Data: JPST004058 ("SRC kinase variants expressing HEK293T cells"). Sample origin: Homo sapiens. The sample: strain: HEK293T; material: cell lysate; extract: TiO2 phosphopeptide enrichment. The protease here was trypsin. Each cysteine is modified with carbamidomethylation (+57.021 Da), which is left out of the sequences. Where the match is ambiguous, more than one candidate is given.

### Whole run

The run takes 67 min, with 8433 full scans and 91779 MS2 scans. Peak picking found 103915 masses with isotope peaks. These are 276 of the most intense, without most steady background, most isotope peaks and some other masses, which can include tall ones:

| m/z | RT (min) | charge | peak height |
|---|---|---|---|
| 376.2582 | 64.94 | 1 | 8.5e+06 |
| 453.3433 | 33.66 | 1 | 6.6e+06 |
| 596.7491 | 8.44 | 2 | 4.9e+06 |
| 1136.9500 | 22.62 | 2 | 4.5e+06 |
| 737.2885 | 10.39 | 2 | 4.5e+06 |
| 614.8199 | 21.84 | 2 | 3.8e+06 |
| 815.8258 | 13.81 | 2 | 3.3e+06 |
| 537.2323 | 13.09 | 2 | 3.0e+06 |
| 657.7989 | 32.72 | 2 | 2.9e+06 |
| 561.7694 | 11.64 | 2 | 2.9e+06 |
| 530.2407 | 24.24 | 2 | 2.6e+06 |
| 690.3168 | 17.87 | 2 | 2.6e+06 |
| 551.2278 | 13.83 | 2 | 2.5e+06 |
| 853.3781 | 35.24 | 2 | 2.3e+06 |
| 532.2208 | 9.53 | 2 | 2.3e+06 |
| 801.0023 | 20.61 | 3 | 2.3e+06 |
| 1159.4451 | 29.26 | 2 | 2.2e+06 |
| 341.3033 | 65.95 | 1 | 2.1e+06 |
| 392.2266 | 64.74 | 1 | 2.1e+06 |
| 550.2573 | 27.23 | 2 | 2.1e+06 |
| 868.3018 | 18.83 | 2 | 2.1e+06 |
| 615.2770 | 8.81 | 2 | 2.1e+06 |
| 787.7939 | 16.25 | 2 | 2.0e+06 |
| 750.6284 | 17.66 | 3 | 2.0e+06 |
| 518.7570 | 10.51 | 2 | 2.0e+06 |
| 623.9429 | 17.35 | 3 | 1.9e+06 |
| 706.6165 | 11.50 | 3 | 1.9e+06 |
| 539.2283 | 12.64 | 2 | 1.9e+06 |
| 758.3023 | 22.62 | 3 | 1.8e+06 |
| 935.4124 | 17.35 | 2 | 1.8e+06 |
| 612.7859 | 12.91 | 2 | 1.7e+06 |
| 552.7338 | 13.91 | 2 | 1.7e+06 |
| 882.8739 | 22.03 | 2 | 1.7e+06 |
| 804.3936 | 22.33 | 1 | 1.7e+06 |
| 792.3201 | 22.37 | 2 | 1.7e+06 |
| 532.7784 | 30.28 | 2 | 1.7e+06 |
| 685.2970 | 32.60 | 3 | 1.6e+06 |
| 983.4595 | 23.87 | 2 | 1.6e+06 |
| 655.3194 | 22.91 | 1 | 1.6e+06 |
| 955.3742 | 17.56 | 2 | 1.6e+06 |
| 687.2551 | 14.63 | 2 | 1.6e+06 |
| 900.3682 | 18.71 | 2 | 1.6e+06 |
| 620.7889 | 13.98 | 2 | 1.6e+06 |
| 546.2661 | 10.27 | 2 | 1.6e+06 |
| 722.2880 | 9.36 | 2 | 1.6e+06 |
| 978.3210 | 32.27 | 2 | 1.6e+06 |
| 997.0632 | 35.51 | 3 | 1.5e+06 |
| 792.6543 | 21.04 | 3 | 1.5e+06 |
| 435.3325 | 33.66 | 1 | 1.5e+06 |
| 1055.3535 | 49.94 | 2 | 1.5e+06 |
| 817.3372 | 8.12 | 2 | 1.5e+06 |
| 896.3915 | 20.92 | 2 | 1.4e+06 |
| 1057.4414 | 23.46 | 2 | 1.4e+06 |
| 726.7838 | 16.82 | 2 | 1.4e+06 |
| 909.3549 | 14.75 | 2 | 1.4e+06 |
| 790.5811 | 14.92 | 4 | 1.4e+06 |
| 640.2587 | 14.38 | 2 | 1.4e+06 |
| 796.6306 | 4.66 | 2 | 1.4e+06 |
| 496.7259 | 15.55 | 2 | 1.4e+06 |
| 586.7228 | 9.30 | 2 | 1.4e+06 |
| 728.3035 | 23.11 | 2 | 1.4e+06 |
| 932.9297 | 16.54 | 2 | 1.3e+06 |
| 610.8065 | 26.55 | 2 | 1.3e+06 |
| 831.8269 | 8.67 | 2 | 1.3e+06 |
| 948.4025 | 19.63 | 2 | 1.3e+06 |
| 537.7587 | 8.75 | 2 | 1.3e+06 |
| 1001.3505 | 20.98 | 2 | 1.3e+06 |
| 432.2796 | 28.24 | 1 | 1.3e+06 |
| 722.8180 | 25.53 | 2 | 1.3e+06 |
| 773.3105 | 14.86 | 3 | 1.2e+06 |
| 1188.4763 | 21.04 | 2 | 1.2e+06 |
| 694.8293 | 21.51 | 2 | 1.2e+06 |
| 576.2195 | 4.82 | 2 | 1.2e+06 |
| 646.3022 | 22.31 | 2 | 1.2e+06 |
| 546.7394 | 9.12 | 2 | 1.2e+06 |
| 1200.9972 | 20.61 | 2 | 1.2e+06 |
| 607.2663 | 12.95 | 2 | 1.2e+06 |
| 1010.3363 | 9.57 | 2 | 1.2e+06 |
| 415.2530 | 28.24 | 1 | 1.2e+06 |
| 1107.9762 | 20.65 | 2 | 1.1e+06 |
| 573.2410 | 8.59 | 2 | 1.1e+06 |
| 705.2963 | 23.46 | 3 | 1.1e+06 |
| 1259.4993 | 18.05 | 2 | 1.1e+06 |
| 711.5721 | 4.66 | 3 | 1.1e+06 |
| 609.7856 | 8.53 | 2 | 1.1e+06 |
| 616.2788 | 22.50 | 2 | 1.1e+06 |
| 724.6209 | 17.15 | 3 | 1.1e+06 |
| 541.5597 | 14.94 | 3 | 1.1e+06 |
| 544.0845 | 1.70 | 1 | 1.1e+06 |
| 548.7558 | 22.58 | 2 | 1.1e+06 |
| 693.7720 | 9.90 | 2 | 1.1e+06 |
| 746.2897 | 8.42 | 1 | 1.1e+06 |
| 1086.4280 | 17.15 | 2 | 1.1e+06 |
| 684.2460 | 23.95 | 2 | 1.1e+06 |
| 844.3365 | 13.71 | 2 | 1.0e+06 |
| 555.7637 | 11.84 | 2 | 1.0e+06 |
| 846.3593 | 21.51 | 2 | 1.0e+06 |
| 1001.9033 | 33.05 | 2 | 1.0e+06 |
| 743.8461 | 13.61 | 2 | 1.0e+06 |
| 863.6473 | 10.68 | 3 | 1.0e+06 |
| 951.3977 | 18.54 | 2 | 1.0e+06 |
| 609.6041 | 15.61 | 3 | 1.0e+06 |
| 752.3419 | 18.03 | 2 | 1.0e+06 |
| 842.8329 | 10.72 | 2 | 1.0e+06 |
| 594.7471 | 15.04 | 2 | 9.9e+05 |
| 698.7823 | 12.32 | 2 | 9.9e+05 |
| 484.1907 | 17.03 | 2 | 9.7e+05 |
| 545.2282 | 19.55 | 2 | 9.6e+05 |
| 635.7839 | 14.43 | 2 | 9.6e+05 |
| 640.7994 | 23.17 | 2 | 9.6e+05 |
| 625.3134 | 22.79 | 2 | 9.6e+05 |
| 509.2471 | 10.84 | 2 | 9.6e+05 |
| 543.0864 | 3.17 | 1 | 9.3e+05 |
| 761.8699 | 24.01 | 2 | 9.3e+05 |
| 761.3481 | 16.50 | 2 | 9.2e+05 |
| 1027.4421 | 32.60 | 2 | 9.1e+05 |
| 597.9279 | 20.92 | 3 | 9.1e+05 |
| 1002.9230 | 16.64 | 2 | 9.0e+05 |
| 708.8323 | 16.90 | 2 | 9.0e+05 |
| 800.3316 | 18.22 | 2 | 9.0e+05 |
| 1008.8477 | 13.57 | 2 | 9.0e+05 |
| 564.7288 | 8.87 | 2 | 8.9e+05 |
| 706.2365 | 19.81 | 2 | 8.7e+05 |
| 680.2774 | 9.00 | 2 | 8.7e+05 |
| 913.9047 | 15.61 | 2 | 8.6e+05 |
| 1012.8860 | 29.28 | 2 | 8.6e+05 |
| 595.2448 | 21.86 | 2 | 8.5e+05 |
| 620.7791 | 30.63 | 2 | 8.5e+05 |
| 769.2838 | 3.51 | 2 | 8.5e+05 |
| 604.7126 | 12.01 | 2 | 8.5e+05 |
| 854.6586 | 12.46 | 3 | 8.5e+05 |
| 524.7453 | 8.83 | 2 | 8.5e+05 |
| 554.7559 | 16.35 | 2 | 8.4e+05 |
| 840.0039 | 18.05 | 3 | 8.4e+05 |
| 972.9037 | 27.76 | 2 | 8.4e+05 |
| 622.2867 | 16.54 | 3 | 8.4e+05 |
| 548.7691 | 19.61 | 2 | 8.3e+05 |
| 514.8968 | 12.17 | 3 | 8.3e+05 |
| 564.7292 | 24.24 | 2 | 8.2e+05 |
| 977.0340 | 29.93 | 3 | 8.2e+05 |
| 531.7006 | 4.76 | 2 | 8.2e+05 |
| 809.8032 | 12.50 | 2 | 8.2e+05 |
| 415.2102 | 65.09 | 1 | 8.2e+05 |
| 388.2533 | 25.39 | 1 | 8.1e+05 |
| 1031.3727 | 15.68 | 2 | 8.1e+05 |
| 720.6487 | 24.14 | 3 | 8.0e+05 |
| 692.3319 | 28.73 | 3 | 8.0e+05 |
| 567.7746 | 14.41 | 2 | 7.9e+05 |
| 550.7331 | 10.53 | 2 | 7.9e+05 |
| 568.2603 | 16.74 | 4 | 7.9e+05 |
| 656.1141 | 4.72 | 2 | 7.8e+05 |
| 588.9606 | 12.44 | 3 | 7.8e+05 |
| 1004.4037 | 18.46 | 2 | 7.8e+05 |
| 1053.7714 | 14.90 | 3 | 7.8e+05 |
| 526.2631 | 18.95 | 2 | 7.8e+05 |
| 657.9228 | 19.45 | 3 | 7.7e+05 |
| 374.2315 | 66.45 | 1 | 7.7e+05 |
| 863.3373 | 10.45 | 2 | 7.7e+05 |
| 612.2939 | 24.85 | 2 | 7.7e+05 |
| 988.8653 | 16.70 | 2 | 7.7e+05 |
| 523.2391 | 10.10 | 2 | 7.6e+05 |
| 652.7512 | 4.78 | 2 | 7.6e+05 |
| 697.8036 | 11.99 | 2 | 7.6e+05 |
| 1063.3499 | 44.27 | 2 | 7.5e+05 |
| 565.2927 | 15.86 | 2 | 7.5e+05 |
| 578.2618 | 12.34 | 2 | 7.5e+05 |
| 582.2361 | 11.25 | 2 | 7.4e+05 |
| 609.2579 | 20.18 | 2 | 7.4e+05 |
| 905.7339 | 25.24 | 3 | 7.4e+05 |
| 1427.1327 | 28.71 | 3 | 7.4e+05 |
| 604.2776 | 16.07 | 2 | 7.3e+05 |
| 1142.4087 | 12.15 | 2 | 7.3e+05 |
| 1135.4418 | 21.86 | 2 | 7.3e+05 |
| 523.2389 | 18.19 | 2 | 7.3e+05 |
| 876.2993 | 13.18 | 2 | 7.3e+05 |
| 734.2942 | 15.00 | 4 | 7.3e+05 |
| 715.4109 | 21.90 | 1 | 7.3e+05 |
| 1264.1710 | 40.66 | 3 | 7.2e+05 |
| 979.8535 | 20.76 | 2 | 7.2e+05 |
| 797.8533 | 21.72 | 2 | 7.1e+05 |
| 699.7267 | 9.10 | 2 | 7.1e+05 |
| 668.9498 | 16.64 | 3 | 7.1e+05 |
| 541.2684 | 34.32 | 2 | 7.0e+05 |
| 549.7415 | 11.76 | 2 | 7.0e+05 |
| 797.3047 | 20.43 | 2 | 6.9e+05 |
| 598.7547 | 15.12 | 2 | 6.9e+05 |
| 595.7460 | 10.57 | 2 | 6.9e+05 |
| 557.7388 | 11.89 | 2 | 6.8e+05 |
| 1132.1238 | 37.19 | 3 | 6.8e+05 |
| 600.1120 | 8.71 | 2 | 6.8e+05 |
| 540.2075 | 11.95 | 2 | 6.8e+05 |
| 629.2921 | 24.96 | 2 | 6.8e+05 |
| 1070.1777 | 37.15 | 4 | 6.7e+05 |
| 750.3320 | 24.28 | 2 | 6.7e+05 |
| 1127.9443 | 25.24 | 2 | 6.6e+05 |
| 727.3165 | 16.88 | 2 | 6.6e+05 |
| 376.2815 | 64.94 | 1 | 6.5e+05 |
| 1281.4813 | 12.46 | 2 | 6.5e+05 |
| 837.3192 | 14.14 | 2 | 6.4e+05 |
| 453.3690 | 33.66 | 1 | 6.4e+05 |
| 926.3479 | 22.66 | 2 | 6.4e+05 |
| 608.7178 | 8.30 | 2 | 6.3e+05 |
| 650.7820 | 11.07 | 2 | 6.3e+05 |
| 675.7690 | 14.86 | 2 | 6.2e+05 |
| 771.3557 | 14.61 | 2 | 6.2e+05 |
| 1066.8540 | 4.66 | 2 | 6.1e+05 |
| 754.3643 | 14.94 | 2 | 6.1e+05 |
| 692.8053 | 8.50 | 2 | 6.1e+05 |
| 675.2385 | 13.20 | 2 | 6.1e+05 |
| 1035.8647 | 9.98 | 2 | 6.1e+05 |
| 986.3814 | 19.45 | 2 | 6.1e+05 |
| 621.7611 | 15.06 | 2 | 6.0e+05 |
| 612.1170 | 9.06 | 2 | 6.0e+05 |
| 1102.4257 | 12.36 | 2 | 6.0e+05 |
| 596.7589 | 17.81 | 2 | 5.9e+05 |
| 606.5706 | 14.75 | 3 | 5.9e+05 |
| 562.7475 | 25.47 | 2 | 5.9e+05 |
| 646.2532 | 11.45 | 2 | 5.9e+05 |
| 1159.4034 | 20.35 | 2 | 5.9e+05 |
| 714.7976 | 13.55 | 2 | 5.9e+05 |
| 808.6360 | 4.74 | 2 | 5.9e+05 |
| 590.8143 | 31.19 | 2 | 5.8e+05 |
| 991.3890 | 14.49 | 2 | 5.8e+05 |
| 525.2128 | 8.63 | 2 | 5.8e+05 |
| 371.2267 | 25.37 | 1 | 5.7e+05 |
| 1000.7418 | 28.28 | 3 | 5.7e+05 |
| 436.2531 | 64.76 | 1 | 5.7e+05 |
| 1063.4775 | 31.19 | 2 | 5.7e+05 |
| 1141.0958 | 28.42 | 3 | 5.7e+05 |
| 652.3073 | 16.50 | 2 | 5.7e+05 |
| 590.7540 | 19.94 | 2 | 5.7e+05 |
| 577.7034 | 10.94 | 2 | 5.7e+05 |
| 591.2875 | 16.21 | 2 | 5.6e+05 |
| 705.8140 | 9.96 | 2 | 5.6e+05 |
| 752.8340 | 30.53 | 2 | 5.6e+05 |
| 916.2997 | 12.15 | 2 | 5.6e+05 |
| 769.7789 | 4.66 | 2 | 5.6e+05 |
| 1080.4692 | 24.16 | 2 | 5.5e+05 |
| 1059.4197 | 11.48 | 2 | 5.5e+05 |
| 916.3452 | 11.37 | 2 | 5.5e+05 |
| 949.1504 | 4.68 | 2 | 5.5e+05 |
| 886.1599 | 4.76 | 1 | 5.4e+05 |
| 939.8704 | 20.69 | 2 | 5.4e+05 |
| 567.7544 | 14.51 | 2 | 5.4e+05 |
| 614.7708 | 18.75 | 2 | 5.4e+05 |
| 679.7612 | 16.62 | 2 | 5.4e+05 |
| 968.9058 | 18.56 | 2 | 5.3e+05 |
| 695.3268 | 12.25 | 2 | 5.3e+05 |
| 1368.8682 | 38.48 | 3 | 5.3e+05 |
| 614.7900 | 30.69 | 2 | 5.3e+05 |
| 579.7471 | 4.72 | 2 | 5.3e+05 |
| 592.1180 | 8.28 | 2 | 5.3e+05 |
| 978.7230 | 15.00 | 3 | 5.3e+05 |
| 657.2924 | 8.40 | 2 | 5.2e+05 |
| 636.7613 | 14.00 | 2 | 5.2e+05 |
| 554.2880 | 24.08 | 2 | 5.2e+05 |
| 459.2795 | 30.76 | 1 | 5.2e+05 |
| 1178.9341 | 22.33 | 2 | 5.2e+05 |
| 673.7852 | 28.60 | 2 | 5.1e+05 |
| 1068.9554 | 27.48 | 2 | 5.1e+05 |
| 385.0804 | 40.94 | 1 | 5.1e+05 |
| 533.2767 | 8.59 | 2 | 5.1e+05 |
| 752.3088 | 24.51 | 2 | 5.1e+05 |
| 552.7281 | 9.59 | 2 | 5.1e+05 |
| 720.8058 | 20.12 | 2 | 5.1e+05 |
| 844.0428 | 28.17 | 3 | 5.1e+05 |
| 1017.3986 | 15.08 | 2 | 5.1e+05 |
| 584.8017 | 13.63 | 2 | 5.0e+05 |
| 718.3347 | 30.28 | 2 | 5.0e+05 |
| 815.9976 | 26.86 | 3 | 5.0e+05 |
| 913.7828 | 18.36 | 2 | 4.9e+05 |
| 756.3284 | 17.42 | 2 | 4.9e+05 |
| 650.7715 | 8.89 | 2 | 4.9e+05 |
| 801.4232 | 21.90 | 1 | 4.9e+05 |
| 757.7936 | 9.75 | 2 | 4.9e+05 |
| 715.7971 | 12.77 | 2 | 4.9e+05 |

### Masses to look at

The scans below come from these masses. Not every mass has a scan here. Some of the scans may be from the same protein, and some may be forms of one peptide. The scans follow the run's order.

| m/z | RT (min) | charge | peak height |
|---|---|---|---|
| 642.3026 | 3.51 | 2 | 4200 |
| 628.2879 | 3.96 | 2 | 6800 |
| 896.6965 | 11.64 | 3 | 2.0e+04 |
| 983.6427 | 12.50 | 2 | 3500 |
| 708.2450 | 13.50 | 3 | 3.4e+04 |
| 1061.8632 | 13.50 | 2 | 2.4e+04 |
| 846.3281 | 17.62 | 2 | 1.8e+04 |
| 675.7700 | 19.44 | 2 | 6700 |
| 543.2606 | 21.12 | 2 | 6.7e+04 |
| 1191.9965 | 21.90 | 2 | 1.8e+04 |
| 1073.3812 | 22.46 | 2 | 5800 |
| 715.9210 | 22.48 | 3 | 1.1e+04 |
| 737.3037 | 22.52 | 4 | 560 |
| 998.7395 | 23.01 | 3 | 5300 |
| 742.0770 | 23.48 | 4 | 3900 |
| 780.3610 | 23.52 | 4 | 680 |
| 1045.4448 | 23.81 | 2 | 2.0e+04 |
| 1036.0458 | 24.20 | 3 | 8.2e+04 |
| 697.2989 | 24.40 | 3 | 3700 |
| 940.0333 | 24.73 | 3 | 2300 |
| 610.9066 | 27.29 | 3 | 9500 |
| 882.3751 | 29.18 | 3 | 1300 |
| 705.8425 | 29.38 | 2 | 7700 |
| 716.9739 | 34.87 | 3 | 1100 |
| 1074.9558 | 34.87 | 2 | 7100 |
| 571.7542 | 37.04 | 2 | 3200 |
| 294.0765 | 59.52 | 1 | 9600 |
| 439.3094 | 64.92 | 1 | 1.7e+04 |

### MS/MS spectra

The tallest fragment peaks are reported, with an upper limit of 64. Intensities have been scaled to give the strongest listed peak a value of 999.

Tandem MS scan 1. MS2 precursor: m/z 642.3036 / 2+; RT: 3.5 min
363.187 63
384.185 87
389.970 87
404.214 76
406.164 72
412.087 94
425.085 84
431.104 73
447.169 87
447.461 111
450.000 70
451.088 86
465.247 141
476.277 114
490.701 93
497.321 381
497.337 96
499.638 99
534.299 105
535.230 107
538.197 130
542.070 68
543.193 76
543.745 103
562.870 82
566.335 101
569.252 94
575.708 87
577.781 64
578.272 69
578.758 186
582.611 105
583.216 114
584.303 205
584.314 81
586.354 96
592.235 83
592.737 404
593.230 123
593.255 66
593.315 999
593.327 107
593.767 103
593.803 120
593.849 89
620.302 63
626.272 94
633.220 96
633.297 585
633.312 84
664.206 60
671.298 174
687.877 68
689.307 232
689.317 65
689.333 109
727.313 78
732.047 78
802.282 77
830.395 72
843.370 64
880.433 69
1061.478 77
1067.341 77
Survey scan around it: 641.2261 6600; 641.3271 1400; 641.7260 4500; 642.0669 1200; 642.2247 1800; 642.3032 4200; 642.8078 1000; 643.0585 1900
Top candidate: ESTSSKS[Phospho]PPRK
Posterior probability: 80%
Protein: General transcription factor II-I (GTF2I, P78347), if the peptide is right
Marked peaks: {"404.214": "int TSSK", "497.321": "y4", "566.335": "y5-H3PO4", "569.252": "b10++", "577.781": "y10++", "593.315": "parent-H3PO4++", "633.297": "parent-H2O++", "689.307": "b7-H3PO4"}

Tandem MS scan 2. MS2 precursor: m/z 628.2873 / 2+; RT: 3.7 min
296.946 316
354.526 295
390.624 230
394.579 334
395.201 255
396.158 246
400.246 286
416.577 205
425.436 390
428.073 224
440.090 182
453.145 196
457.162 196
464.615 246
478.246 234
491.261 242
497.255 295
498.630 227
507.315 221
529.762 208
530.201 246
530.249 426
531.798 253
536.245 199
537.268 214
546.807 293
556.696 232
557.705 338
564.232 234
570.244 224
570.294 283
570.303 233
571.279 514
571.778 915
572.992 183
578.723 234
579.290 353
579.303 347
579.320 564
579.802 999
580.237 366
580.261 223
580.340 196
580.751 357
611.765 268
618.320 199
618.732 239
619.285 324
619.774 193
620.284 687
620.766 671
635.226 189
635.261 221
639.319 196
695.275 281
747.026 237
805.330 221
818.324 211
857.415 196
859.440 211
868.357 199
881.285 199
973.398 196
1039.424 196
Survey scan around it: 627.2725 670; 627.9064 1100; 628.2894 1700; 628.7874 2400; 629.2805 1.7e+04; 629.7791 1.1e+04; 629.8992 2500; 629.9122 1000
Top candidate: KGPSS[Phospho]TGASGQAK
Posterior probability: 40%
Other possibilities: KGPS[Phospho]STGASGQAK, 35%; KGPSST[Phospho]GASGQAK, 15%
Protein: SAFB-like transcription modulator (SLTM, Q9NWH9)
Marked peaks, assuming the first: {"564.232": "y12++", "579.303": "parent-H3PO4++", "618.320": "y7", "619.285": "parent-H2O++", "619.774": "parent-NH3++", "695.275": "b7", "868.357": "y9-H2O", "973.398": "y10"}

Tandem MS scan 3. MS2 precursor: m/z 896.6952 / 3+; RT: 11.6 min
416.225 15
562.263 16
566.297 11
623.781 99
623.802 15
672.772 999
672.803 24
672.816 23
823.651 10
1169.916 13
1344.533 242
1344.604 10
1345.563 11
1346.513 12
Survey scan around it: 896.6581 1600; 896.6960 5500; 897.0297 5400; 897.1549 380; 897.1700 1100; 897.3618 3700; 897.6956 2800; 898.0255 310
Top candidate: unknown

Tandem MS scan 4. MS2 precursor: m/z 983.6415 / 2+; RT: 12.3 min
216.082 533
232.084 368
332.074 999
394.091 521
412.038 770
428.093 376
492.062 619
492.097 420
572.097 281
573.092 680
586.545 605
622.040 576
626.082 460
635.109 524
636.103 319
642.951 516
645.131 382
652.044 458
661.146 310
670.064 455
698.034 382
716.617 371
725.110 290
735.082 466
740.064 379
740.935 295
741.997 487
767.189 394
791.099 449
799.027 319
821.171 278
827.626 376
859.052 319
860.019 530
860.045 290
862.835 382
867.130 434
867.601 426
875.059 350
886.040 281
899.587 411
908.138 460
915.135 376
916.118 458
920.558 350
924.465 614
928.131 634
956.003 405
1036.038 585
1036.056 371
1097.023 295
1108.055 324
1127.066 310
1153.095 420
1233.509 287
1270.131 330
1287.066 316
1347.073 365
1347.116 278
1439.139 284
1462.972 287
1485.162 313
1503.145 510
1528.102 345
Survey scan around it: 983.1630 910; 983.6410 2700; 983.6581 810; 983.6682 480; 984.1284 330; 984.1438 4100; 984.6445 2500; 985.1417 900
Top candidate: no peptide assigned

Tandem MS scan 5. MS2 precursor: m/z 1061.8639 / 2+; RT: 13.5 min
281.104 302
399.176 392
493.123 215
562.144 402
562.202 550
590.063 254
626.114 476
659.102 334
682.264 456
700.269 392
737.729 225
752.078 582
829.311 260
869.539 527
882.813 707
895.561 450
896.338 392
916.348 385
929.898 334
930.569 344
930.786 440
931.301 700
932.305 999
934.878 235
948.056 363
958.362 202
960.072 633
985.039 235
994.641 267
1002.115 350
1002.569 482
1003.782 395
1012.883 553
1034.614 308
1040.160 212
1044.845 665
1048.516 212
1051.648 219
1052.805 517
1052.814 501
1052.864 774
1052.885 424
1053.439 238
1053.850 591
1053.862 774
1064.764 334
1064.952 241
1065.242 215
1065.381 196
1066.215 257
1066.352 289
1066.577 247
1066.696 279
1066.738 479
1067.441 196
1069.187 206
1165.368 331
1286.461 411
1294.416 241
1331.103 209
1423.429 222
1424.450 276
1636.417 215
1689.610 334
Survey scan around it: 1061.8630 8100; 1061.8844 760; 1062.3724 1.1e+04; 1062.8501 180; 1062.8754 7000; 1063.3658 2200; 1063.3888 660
Top candidate: FNHDGEEEEEDDDY[Phospho]GSR
Posterior probability: 90%
Protein: Zinc finger CCCH domain-containing protein 14 (ZC3H14, Q6PJT7)
Marked peaks: {"399.176": "b3", "562.202": "y4", "682.264": "b6-H2O", "700.269": "b6", "829.311": "b7", "931.301": "b15++", "958.362": "b8", "1012.883": "parent-H3PO4++", "1052.864": "parent-H2O++", "1165.368": "y9", "1294.416": "y10", "1423.429": "y11"}

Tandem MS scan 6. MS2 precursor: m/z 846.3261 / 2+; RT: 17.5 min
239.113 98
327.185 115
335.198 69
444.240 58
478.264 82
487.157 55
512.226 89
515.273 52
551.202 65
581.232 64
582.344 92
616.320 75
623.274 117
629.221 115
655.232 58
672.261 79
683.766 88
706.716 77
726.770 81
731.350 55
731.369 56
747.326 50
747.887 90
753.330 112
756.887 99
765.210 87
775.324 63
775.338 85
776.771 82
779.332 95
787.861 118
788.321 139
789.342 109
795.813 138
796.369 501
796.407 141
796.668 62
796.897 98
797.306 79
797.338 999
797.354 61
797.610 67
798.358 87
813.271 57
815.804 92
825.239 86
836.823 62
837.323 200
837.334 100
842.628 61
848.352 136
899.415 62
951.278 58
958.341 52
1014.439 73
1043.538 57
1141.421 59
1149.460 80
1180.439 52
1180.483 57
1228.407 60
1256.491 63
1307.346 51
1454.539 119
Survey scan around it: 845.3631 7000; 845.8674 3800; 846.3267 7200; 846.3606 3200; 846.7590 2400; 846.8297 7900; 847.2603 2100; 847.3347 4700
Top candidate: THSDAS[Phospho]DDEAFTTSK
Posterior probability: 30%
Other possibilities: THS[Phospho]DASDDEAFTTSK, 20%; THSDASDDEAFT[Phospho]TSK, 20%; THSDASDDEAFTTS[Phospho]K, 15%
Protein: Rho GTPase-activating protein 5 (ARHGAP5, Q13017), if the peptide is right
Marked peaks, assuming the first: {"239.113": "b2", "335.198": "y3", "512.226": "b5", "581.232": "b6-H3PO4", "683.766": "y12++", "795.813": "y14++", "797.338": "parent-H3PO4++", "837.323": "parent-H2O++", "1180.439": "y10"}

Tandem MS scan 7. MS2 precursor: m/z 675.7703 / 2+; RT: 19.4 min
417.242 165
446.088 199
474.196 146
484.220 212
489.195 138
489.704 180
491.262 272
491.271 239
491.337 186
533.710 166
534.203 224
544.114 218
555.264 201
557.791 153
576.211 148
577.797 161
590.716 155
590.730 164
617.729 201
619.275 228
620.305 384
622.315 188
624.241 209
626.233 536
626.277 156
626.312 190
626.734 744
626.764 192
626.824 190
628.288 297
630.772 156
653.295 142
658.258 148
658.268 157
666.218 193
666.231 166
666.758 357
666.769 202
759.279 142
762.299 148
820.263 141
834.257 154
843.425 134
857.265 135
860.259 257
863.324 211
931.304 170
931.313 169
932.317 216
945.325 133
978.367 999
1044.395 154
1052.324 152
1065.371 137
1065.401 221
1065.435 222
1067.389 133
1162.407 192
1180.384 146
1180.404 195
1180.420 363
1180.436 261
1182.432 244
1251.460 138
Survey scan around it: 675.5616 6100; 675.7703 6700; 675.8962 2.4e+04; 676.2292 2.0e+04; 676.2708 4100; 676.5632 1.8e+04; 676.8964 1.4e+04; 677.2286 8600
Top candidate: VADSDY[Phospho]EAICK
Posterior probability: 99%
Protein: Isoform 2 of Myomegalin (PDE4DIP, Q5VU43-2) (or a close relative)
Marked peaks: {"491.262": "y4", "590.716": "y9++", "617.729": "y10-NH3++", "620.305": "y5", "626.233": "y10++", "626.734": "y10++ isotope", "666.758": "parent-H2O++", "860.259": "b7", "863.324": "y6", "931.304": "b8", "978.367": "y7", "1044.395": "b9", "1065.401": "y8", "1162.407": "y9-H2O", "1180.420": "y9", "1251.460": "y10"}

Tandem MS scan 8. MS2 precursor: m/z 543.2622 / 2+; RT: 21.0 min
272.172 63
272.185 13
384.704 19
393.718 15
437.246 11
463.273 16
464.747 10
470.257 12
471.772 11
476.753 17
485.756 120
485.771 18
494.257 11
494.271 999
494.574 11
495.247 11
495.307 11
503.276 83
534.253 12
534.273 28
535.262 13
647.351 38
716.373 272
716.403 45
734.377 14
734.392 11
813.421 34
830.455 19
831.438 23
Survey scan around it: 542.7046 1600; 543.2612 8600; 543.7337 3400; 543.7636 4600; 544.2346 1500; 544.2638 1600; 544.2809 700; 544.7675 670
Top candidate: RDVYLS[Phospho]PR
Posterior probability: 99%
Protein: RNA-binding motif protein, X chromosome (RBMX, P38159) (or a close relative)
Marked peaks: {"272.172": "y2", "494.271": "parent-H3PO4++", "534.253": "parent-H2O++", "534.273": "b4", "647.351": "b5", "716.373": "b6-H3PO4", "716.403": "y6-H3PO4", "813.421": "b7-H3PO4", "831.438": "y7-H3PO4"}

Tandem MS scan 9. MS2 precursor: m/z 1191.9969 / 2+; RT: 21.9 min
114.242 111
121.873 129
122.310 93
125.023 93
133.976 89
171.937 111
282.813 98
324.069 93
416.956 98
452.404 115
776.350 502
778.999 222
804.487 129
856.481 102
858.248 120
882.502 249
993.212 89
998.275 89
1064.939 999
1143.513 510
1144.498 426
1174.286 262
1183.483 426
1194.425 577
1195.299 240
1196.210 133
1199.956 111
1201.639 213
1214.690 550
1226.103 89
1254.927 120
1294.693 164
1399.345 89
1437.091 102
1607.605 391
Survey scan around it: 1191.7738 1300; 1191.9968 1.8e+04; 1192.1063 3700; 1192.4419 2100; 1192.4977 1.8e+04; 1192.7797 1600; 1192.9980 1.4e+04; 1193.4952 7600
Top candidate: SVQEGENPDDGVRGS[Phospho]PPEDYR
Posterior probability: 45%
Other possibilities: S[Phospho]VQEGENPDDGVRGSPPEDYR, 15%
Protein: RNA-binding protein 34 (RBM34, P42696), if the peptide is right
Marked peaks, assuming the first: {"776.350": "y6", "1183.483": "parent-NH3++", "1607.605": "b15"}

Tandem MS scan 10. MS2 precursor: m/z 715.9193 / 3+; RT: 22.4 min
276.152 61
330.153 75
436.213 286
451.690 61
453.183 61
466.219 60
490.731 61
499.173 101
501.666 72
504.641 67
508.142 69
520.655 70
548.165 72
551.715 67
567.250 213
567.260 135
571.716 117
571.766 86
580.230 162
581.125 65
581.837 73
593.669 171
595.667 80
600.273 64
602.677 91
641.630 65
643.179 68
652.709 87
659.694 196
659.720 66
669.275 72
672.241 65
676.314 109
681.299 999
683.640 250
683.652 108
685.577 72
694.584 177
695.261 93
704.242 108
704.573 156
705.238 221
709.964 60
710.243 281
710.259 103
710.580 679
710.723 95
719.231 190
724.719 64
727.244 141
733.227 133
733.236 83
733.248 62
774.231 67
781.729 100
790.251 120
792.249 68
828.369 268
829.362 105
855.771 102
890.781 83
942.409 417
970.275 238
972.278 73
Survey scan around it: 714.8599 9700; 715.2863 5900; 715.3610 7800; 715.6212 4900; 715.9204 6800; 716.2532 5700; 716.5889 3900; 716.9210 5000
Top candidate: GGHMDDGGY[Phospho]SM[Oxidation]NFNMSSSR
Posterior probability: 90%
Protein: RNA-binding motif protein, X chromosome (RBMX, P38159) (or a close relative)
Marked peaks: {"436.213": "y4", "567.260": "y5", "580.230": "y10-NH3++", "593.669": "b11-H2O++", "602.677": "b11++", "659.694": "b12++", "681.299": "y6", "694.584": "parent-CH4SO+++", "710.243": "parent-NH3+++", "710.259": "y11++", "710.580": "parent-NH3+++ isotope", "724.719": "b13-NH3++", "727.244": "b8", "733.227": "b13++", "781.729": "b14-NH3++", "790.251": "b14++", "828.369": "y7", "855.771": "b15++", "890.781": "b16-NH3++", "942.409": "y8", "970.275": "b9"}

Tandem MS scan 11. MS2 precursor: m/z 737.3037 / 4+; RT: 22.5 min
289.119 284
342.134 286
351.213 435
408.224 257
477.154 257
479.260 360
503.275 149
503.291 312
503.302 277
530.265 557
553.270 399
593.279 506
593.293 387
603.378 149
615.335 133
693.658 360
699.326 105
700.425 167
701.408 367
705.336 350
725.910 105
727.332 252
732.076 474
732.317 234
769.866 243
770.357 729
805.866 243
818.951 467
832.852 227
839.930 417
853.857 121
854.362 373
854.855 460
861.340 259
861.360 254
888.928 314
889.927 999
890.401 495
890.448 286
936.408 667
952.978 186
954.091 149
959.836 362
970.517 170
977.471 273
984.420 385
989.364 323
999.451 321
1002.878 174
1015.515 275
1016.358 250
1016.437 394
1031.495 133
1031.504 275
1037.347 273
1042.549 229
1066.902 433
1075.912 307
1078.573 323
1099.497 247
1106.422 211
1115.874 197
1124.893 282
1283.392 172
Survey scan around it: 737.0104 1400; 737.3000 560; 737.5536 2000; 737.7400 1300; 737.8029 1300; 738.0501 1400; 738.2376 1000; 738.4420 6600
Top candidate: KDEETEESEY[Phospho]DSEHENSEPVTNIR
Posterior probability: 55%
Protein: Pericentriolar material 1 protein (PCM1, Q15154), if the peptide is right
Marked peaks: {"503.291": "y4", "732.317": "b6", "861.340": "b7", "1016.358": "b16++", "1115.874": "b18-NH3++"}

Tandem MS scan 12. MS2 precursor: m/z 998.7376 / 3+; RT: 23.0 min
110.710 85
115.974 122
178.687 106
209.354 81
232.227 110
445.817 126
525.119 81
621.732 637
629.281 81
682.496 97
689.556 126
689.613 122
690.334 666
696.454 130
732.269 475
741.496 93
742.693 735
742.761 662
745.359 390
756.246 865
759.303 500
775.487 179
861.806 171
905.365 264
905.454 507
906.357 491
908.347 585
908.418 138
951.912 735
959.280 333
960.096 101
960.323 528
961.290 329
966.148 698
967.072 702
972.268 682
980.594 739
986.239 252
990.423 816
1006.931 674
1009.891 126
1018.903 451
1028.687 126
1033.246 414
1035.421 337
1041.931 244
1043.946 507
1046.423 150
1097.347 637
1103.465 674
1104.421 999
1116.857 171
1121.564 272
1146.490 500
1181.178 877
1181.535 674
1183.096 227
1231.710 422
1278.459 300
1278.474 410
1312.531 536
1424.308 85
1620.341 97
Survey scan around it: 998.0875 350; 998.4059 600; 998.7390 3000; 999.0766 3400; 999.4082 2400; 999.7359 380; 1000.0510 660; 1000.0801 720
Top candidate: SAGCGGGGGAGGGGGSSSGGGSPQSY[Phospho]EELQTQR
Posterior probability: 50%
Other possibilities: SAGCGGGGGAGGGGGSSSGGGSPQSYEELQT[Phospho]QR, 10%
Protein: Twist-related protein 1 (TWIST1, Q15672), if the peptide is right
Marked peaks, assuming the first: {"732.269": "b10", "1046.423": "y20++", "1103.465": "y22++", "1104.421": "b16", "1146.490": "y8", "1278.474": "b18"}

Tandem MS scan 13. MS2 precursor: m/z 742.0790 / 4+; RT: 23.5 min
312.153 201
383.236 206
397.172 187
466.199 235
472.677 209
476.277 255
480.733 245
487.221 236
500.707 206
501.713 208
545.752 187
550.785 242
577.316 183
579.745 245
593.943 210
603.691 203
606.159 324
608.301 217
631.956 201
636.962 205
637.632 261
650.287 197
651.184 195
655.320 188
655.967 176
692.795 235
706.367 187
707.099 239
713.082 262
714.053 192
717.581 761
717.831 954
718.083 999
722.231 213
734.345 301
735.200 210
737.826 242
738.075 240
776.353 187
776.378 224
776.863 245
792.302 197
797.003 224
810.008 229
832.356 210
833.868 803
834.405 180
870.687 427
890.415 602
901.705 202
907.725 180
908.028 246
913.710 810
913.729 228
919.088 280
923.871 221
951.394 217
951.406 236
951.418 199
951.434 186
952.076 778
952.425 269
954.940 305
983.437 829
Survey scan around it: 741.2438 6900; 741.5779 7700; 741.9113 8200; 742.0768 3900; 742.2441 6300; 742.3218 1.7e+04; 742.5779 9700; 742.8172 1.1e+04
Top candidate: ILEDHGS[Phospho]PAGEIDDEDKDKDETETVK
Posterior probability: 99%
Protein: Pericentriolar material 1 protein (PCM1, Q15154)
Marked peaks: {"476.277": "y4", "500.707": "b9++", "577.316": "y5", "593.943": "y15+++", "608.301": "b5", "636.962": "y16+++", "650.287": "b12++", "655.967": "y17+++", "706.367": "y6", "717.581": "parent-H3PO4++++", "717.831": "parent-H3PO4++++ isotope", "718.083": "parent-H3PO4++++ 2nd isotope", "734.345": "b7-H3PO4", "737.826": "parent-NH3++++", "738.075": "parent-NH3++++ isotope", "776.353": "y13++", "797.003": "b21+++", "832.356": "y22+++", "833.868": "y14++", "870.687": "y23+++", "890.415": "y15++", "913.710": "y24+++", "951.394": "b17++", "951.406": "y25+++", "954.940": "y16++", "983.437": "y17++"}

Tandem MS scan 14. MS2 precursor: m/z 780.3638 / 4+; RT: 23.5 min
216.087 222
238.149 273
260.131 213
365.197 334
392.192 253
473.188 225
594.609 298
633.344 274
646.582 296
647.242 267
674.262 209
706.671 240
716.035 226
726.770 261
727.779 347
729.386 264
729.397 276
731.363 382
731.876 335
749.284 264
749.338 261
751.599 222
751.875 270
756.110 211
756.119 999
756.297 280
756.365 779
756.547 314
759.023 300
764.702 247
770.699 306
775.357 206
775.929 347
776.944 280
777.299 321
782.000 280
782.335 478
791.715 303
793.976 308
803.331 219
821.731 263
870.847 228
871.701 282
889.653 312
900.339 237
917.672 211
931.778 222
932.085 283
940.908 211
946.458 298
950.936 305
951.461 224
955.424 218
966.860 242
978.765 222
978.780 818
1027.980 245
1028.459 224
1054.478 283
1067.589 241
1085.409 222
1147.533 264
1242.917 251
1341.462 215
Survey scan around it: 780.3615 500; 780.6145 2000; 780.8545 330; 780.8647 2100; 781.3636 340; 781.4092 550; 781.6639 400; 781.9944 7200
Top candidate: ALAAGADS[Phospho]PKTEEARPSPAPGPGT[Phospho]PTGTPTR
Posterior probability: 35%
Other possibilities: ALAAGADSPKTEEARPS[Phospho]PAPGPGT[Phospho]PTGTPTR, 15%; ALAAGADS[Phospho]PKTEEARPS[Phospho]PAPGPGTPTGTPTR, 5%
Protein: TBC1 domain family member 10B (TBC1D10B, Q4KMP7), if the peptide is right
Marked peaks, assuming the first: {"365.197": "y7++", "729.386": "y7", "950.936": "b19++", "955.424": "y19-NH3++", "978.765": "y29+++", "1027.980": "b21++", "1028.459": "y20++"}

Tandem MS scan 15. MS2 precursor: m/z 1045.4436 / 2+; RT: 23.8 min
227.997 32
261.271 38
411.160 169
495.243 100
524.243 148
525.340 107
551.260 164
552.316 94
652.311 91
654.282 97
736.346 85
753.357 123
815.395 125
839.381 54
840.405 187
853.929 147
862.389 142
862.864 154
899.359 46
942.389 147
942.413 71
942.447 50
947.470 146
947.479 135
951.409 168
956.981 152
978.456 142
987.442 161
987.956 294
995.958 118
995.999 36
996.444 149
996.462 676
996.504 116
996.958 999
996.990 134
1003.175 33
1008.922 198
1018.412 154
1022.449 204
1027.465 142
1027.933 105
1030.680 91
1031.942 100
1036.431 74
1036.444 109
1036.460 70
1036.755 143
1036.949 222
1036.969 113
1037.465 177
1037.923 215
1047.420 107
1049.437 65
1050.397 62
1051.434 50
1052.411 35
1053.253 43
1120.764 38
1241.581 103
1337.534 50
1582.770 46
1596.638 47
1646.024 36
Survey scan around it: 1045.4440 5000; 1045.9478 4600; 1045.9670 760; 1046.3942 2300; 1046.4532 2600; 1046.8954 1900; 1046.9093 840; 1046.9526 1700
Top candidate: STPSHGSVSSLNSTGS[Phospho]LS[Phospho]PK
Posterior probability: 50%
Other possibilities: STPSHGSVSSLNST[Phospho]GSLS[Phospho]PK, 25%; STPSHGSVSSLNS[Phospho]TGSLS[Phospho]PK, 5%
Protein: Epidermal growth factor receptor substrate 15-like 1 (EPS15L1, Q9UBC2)
Marked peaks, assuming the first: {"411.160": "y3", "524.243": "y4", "654.282": "b7", "753.357": "b8", "942.389": "y18-H2O++", "951.409": "y18++", "996.462": "parent-H3PO4++", "996.958": "parent-H3PO4++ isotope", "1036.444": "parent-H2O++", "1036.949": "parent-NH3++", "1050.397": "y9", "1241.581": "b13", "1337.534": "y12"}

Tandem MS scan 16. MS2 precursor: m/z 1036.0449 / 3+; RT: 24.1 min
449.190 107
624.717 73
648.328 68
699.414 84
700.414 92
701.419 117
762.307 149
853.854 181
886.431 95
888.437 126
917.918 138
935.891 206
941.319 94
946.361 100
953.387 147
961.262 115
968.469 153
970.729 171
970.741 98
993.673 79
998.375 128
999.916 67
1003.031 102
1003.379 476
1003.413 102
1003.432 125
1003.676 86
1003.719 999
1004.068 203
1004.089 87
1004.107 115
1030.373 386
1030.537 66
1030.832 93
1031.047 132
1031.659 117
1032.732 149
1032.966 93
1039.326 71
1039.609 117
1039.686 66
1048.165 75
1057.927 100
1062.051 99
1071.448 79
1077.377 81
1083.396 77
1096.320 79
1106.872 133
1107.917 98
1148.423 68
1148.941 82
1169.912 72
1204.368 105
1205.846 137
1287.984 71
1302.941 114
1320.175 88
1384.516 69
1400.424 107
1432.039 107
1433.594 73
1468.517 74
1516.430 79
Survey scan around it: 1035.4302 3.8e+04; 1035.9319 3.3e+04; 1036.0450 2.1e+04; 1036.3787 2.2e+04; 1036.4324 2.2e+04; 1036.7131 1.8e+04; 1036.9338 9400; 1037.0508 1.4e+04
Top candidate: no peptide assigned

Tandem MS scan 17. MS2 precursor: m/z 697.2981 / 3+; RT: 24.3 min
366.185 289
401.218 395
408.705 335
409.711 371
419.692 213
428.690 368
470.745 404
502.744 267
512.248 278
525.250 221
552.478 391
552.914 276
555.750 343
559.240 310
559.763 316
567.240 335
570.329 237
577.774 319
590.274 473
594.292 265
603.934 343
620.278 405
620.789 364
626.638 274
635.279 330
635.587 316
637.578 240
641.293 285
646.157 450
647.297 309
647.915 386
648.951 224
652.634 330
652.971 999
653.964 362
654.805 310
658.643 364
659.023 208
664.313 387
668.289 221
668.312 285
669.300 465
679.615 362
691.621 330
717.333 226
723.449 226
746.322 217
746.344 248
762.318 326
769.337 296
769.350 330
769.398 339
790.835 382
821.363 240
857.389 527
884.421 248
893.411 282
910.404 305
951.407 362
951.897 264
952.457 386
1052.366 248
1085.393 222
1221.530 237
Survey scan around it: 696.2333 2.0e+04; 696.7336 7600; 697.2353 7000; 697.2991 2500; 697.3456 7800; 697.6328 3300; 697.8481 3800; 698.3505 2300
Top candidate: STPSHGS[Phospho]VSSLNSTGSLS[Phospho]PK
Posterior probability: 25%
Other possibilities: STPSHGSVS[Phospho]SLNSTGSLS[Phospho]PK, 20%; STPSHGSVSS[Phospho]LNSTGSLS[Phospho]PK, 15%; STPSHGSVSSLNS[Phospho]TGSLS[Phospho]PK, 10%
Protein: Epidermal growth factor receptor substrate 15-like 1 (EPS15L1, Q9UBC2), if the peptide is right
Marked peaks, assuming the first: {"419.692": "y8-H2O++", "428.690": "y8++", "570.329": "y6-H3PO4", "620.278": "y12-H2O++", "668.289": "y19+++", "668.312": "y6", "691.621": "parent-NH3+++", "762.318": "y14++", "769.350": "y7", "790.835": "y15++", "951.407": "y18++"}

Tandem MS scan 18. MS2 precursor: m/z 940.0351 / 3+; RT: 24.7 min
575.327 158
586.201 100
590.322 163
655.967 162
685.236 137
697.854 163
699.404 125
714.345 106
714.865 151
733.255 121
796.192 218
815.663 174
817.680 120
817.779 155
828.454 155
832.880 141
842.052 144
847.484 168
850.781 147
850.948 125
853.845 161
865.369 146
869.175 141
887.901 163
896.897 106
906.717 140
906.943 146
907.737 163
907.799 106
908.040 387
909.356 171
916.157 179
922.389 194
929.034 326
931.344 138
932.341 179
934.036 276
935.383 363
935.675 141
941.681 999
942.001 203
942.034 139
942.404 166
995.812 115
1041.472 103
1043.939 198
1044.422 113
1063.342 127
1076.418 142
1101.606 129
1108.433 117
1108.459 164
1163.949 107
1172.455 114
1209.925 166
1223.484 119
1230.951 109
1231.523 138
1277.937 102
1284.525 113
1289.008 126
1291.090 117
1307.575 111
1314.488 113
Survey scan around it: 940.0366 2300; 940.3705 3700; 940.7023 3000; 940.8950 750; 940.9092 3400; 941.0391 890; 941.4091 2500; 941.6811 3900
Top candidate: DEETEESEYDSEHENS[Phospho]EPVTNIR
Posterior probability: 50%
Other possibilities: DEETEESEY[Phospho]DSEHENSEPVTNIR, 30%; DEETEESEYDS[Phospho]EHENSEPVTNIR, 10%
Protein: Pericentriolar material 1 protein (PCM1, Q15154)
Marked peaks, assuming the first: {"586.201": "b5-H2O", "699.404": "y6", "733.255": "b6", "828.454": "y7", "853.845": "y14++", "934.036": "parent-H2O+++", "935.383": "y15++", "995.812": "b16++", "1163.949": "y19-NH3++", "1172.455": "y19++"}

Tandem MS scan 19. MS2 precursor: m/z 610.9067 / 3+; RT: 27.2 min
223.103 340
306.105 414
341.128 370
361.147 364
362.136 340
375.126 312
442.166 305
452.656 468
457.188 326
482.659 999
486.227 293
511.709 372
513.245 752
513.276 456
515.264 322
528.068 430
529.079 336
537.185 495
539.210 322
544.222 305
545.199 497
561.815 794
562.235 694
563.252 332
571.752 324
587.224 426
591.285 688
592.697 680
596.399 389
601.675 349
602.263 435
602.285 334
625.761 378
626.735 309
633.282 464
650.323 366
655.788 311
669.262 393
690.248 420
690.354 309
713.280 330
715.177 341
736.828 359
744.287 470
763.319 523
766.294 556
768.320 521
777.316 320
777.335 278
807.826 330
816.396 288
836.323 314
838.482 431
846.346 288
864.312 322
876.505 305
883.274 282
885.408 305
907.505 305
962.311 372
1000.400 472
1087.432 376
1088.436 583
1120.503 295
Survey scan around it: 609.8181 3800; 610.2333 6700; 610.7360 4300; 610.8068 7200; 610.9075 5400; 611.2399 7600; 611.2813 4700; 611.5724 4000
Top candidate: ENYSSYSSFSS[Phospho]PHMK
Posterior probability: 40%
Other possibilities: ENYSSYSSFS[Phospho]SPHMK, 10%
Protein: DBIRD complex subunit ZNF326 (ZNF326, Q5BKZ1), if the peptide is right
Marked peaks, assuming the first: {"457.188": "y7++", "544.222": "y9++", "625.761": "y10++", "669.262": "y11++", "744.287": "b6", "766.294": "y6", "1000.400": "y8", "1087.432": "y9"}

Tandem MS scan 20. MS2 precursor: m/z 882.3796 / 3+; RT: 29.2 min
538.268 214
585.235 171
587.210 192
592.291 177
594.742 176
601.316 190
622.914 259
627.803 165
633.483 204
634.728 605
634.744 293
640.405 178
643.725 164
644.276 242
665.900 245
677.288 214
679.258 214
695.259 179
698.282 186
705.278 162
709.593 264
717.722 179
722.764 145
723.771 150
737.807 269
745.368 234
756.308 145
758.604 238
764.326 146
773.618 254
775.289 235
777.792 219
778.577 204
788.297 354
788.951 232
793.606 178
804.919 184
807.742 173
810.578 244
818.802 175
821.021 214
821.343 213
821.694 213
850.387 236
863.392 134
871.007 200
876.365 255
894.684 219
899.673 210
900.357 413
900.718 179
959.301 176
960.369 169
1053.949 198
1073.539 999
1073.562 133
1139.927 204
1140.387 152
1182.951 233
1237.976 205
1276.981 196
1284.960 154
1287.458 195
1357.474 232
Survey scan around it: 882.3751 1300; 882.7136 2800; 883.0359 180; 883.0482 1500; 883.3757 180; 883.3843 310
Top candidate: [Acetyl]-AAPEEHDS[Phospho]PTEASQPIVEEEETK
Posterior probability: 90%
Protein: Probable ATP-dependent RNA helicase DDX47 (DDX47, Q9H0S4)
Marked peaks: {"592.291": "y10-H2O++", "594.742": "b11-H3PO4++", "634.728": "b11-H2O++", "643.725": "b11++", "677.288": "b6", "679.258": "b12++", "722.764": "b13++", "737.807": "b14-H3PO4++", "764.326": "y6", "777.792": "b14-H2O++", "863.392": "y7", "876.365": "parent-H2O+++", "959.301": "b8", "1073.539": "y9", "1357.474": "b12"}

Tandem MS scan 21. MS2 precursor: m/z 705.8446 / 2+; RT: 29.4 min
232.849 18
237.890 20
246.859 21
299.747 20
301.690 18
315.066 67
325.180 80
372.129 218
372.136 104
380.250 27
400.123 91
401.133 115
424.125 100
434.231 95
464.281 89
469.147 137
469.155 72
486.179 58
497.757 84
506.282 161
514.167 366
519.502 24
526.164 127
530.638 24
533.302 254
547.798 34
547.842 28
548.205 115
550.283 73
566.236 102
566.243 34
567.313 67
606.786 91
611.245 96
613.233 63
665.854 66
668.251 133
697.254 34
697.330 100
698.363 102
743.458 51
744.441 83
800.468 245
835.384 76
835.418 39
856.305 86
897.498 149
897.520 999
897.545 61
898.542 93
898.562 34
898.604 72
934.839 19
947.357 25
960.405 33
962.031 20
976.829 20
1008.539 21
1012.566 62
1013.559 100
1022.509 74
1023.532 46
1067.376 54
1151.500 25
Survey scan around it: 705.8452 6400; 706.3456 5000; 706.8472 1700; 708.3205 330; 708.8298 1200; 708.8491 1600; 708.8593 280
Top candidate: Y[Phospho]GVNPGPIVGTTR
Posterior probability: 99%
Protein: Lamina-associated polypeptide 2, isoform alpha (TMPO, P42166)
Marked peaks: {"372.129": "a3", "400.123": "b3", "434.231": "y4", "506.282": "y10++", "514.167": "b4", "533.302": "y5", "668.251": "b6", "697.330": "parent-NH3++", "800.468": "y8", "897.520": "y9", "960.405": "b9-NH3"}

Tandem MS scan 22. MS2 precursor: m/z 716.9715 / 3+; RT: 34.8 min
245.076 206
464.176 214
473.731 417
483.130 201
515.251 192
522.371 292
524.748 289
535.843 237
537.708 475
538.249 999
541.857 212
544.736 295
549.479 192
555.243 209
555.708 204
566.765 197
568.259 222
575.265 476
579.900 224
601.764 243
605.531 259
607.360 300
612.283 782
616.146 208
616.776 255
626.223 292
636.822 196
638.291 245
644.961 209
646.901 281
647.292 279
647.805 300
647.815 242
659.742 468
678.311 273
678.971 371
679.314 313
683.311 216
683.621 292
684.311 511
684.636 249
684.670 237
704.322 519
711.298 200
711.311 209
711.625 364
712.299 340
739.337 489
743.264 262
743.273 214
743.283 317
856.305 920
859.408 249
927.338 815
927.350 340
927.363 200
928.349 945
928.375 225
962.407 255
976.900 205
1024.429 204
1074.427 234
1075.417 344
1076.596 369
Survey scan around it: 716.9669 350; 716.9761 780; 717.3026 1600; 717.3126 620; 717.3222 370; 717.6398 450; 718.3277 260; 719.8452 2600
Top candidate: TPFKDEIDEFANS[Phospho]PSEDK
Posterior probability: 90%
Protein: Chromodomain-helicase-DNA-binding protein 7 (CHD7, Q9P2D1)
Marked peaks: {"464.176": "y8++", "473.731": "b8++", "537.708": "y9++", "538.249": "b9++", "575.265": "y5", "638.291": "b11-H2O++", "647.292": "b11++", "659.742": "y11++", "684.311": "parent-H3PO4+++", "704.322": "b12++", "711.298": "parent-NH3+++", "856.305": "y7", "927.350": "y8", "1024.429": "y17++"}

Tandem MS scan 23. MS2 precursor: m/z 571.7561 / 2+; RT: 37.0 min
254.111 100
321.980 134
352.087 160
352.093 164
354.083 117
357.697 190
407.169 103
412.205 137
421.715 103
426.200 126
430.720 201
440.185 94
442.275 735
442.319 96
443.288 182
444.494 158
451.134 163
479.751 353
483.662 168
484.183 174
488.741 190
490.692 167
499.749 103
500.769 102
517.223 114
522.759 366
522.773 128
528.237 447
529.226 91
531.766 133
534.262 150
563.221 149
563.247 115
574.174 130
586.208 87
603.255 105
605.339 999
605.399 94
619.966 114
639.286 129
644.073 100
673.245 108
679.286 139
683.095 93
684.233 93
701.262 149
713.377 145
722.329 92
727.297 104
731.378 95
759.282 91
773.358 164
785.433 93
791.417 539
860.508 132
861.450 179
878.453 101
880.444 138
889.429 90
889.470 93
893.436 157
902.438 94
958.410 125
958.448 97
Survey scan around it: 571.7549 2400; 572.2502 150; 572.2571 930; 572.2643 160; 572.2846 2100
Top candidate: SPS[Phospho]WYGIPR
Posterior probability: 80%
Other possibilities: S[Phospho]PSWYGIPR, 20%
Protein: General transcription factor II-I (GTF2I, P78347)
Marked peaks, assuming the first: {"254.111": "b3-H3PO4", "352.093": "b3", "407.169": "int WYG", "430.720": "y7-H3PO4++", "442.275": "y4", "451.134": "int PS[Phospho]W", "528.237": "y8++", "603.255": "b5-H3PO4", "605.339": "y5", "773.358": "b7-H3PO4", "791.417": "y6", "958.410": "y7"}

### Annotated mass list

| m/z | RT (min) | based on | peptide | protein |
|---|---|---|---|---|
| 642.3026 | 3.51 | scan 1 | ESTSSKS[Phospho]PPRK (uncertain) | GTF2I, if the peptide is right |
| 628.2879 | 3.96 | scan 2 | KGPSS[Phospho]TGASGQAK (site uncertain) | SLTM |
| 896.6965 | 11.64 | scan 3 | no label | - |
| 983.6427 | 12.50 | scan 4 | no label | - |
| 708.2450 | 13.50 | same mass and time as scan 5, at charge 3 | FNHDGEEEEEDDDY[Phospho]GSR | ZC3H14 |
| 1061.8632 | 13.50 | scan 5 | FNHDGEEEEEDDDY[Phospho]GSR | ZC3H14 |
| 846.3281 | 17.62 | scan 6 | THSDAS[Phospho]DDEAFTTSK (only a guess) | ARHGAP5, if the peptide is right |
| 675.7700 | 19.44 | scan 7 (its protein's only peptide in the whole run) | VADSDY[Phospho]EAICK | PDE4DIP (or a close relative) (rests on one peptide) |
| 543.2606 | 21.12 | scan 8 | RDVYLS[Phospho]PR | RBMX (or a close relative) |
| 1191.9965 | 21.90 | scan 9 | SVQEGENPDDGVRGS[Phospho]PPEDYR (only a guess) | RBM34, if the peptide is right |
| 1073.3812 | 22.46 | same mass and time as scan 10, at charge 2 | GGHMDDGGY[Phospho]SM[Oxidation]NFNMSSSR | RBMX (or a close relative) |
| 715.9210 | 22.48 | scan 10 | GGHMDDGGY[Phospho]SM[Oxidation]NFNMSSSR | RBMX (or a close relative) |
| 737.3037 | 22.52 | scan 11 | KDEETEESEY[Phospho]DSEHENSEPVTNIR (uncertain) | PCM1, if the peptide is right |
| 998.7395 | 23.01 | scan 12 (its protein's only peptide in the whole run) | SAGCGGGGGAGGGGGSSSGGGSPQSY[Phospho]EELQTQR (only a guess) | TWIST1, if the peptide is right (rests on one peptide) |
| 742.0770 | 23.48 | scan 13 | ILEDHGS[Phospho]PAGEIDDEDKDKDETETVK | PCM1 |
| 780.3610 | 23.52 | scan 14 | ALAAGADS[Phospho]PKTEEARPSPAPGPGT[Phospho]PTGTPTR (only a guess) | TBC1D10B, if the peptide is right |
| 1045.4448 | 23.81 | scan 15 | STPSHGSVSSLNSTGS[Phospho]LS[Phospho]PK (site uncertain) | EPS15L1 |
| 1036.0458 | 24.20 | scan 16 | no label | - |
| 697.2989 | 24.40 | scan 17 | STPSHGS[Phospho]VSSLNSTGSLS[Phospho]PK (only a guess) | EPS15L1, if the peptide is right |
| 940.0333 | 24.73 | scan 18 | DEETEESEYDSEHENS[Phospho]EPVTNIR (site uncertain) | PCM1 |
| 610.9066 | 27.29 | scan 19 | ENYSSYSSFSS[Phospho]PHMK (only a guess) | ZNF326, if the peptide is right |
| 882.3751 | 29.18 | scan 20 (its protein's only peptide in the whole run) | [Acetyl]-AAPEEHDS[Phospho]PTEASQPIVEEEETK | DDX47 (rests on one peptide) |
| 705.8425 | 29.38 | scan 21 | Y[Phospho]GVNPGPIVGTTR | TMPO |
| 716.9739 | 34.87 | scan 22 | TPFKDEIDEFANS[Phospho]PSEDK | CHD7 |
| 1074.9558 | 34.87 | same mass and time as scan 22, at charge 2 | TPFKDEIDEFANS[Phospho]PSEDK | CHD7 |
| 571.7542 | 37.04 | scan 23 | SPS[Phospho]WYGIPR (site uncertain) | GTF2I |
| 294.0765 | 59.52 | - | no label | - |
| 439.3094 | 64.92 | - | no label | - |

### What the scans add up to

- Scans 8 and 10: 2 peptides of RNA-binding motif protein, X chromosome (RBMX, P38159). These scans cover residues 126-144 and 203-210 of its 391 residues. Each could also come from a close relative.
- Scans 13 and 18: 2 peptides of Pericentriolar material 1 protein (PCM1, Q15154). These scans cover residues 527-549 and 1724-1749 of its 2024 residues. Scan 11 may belong here too.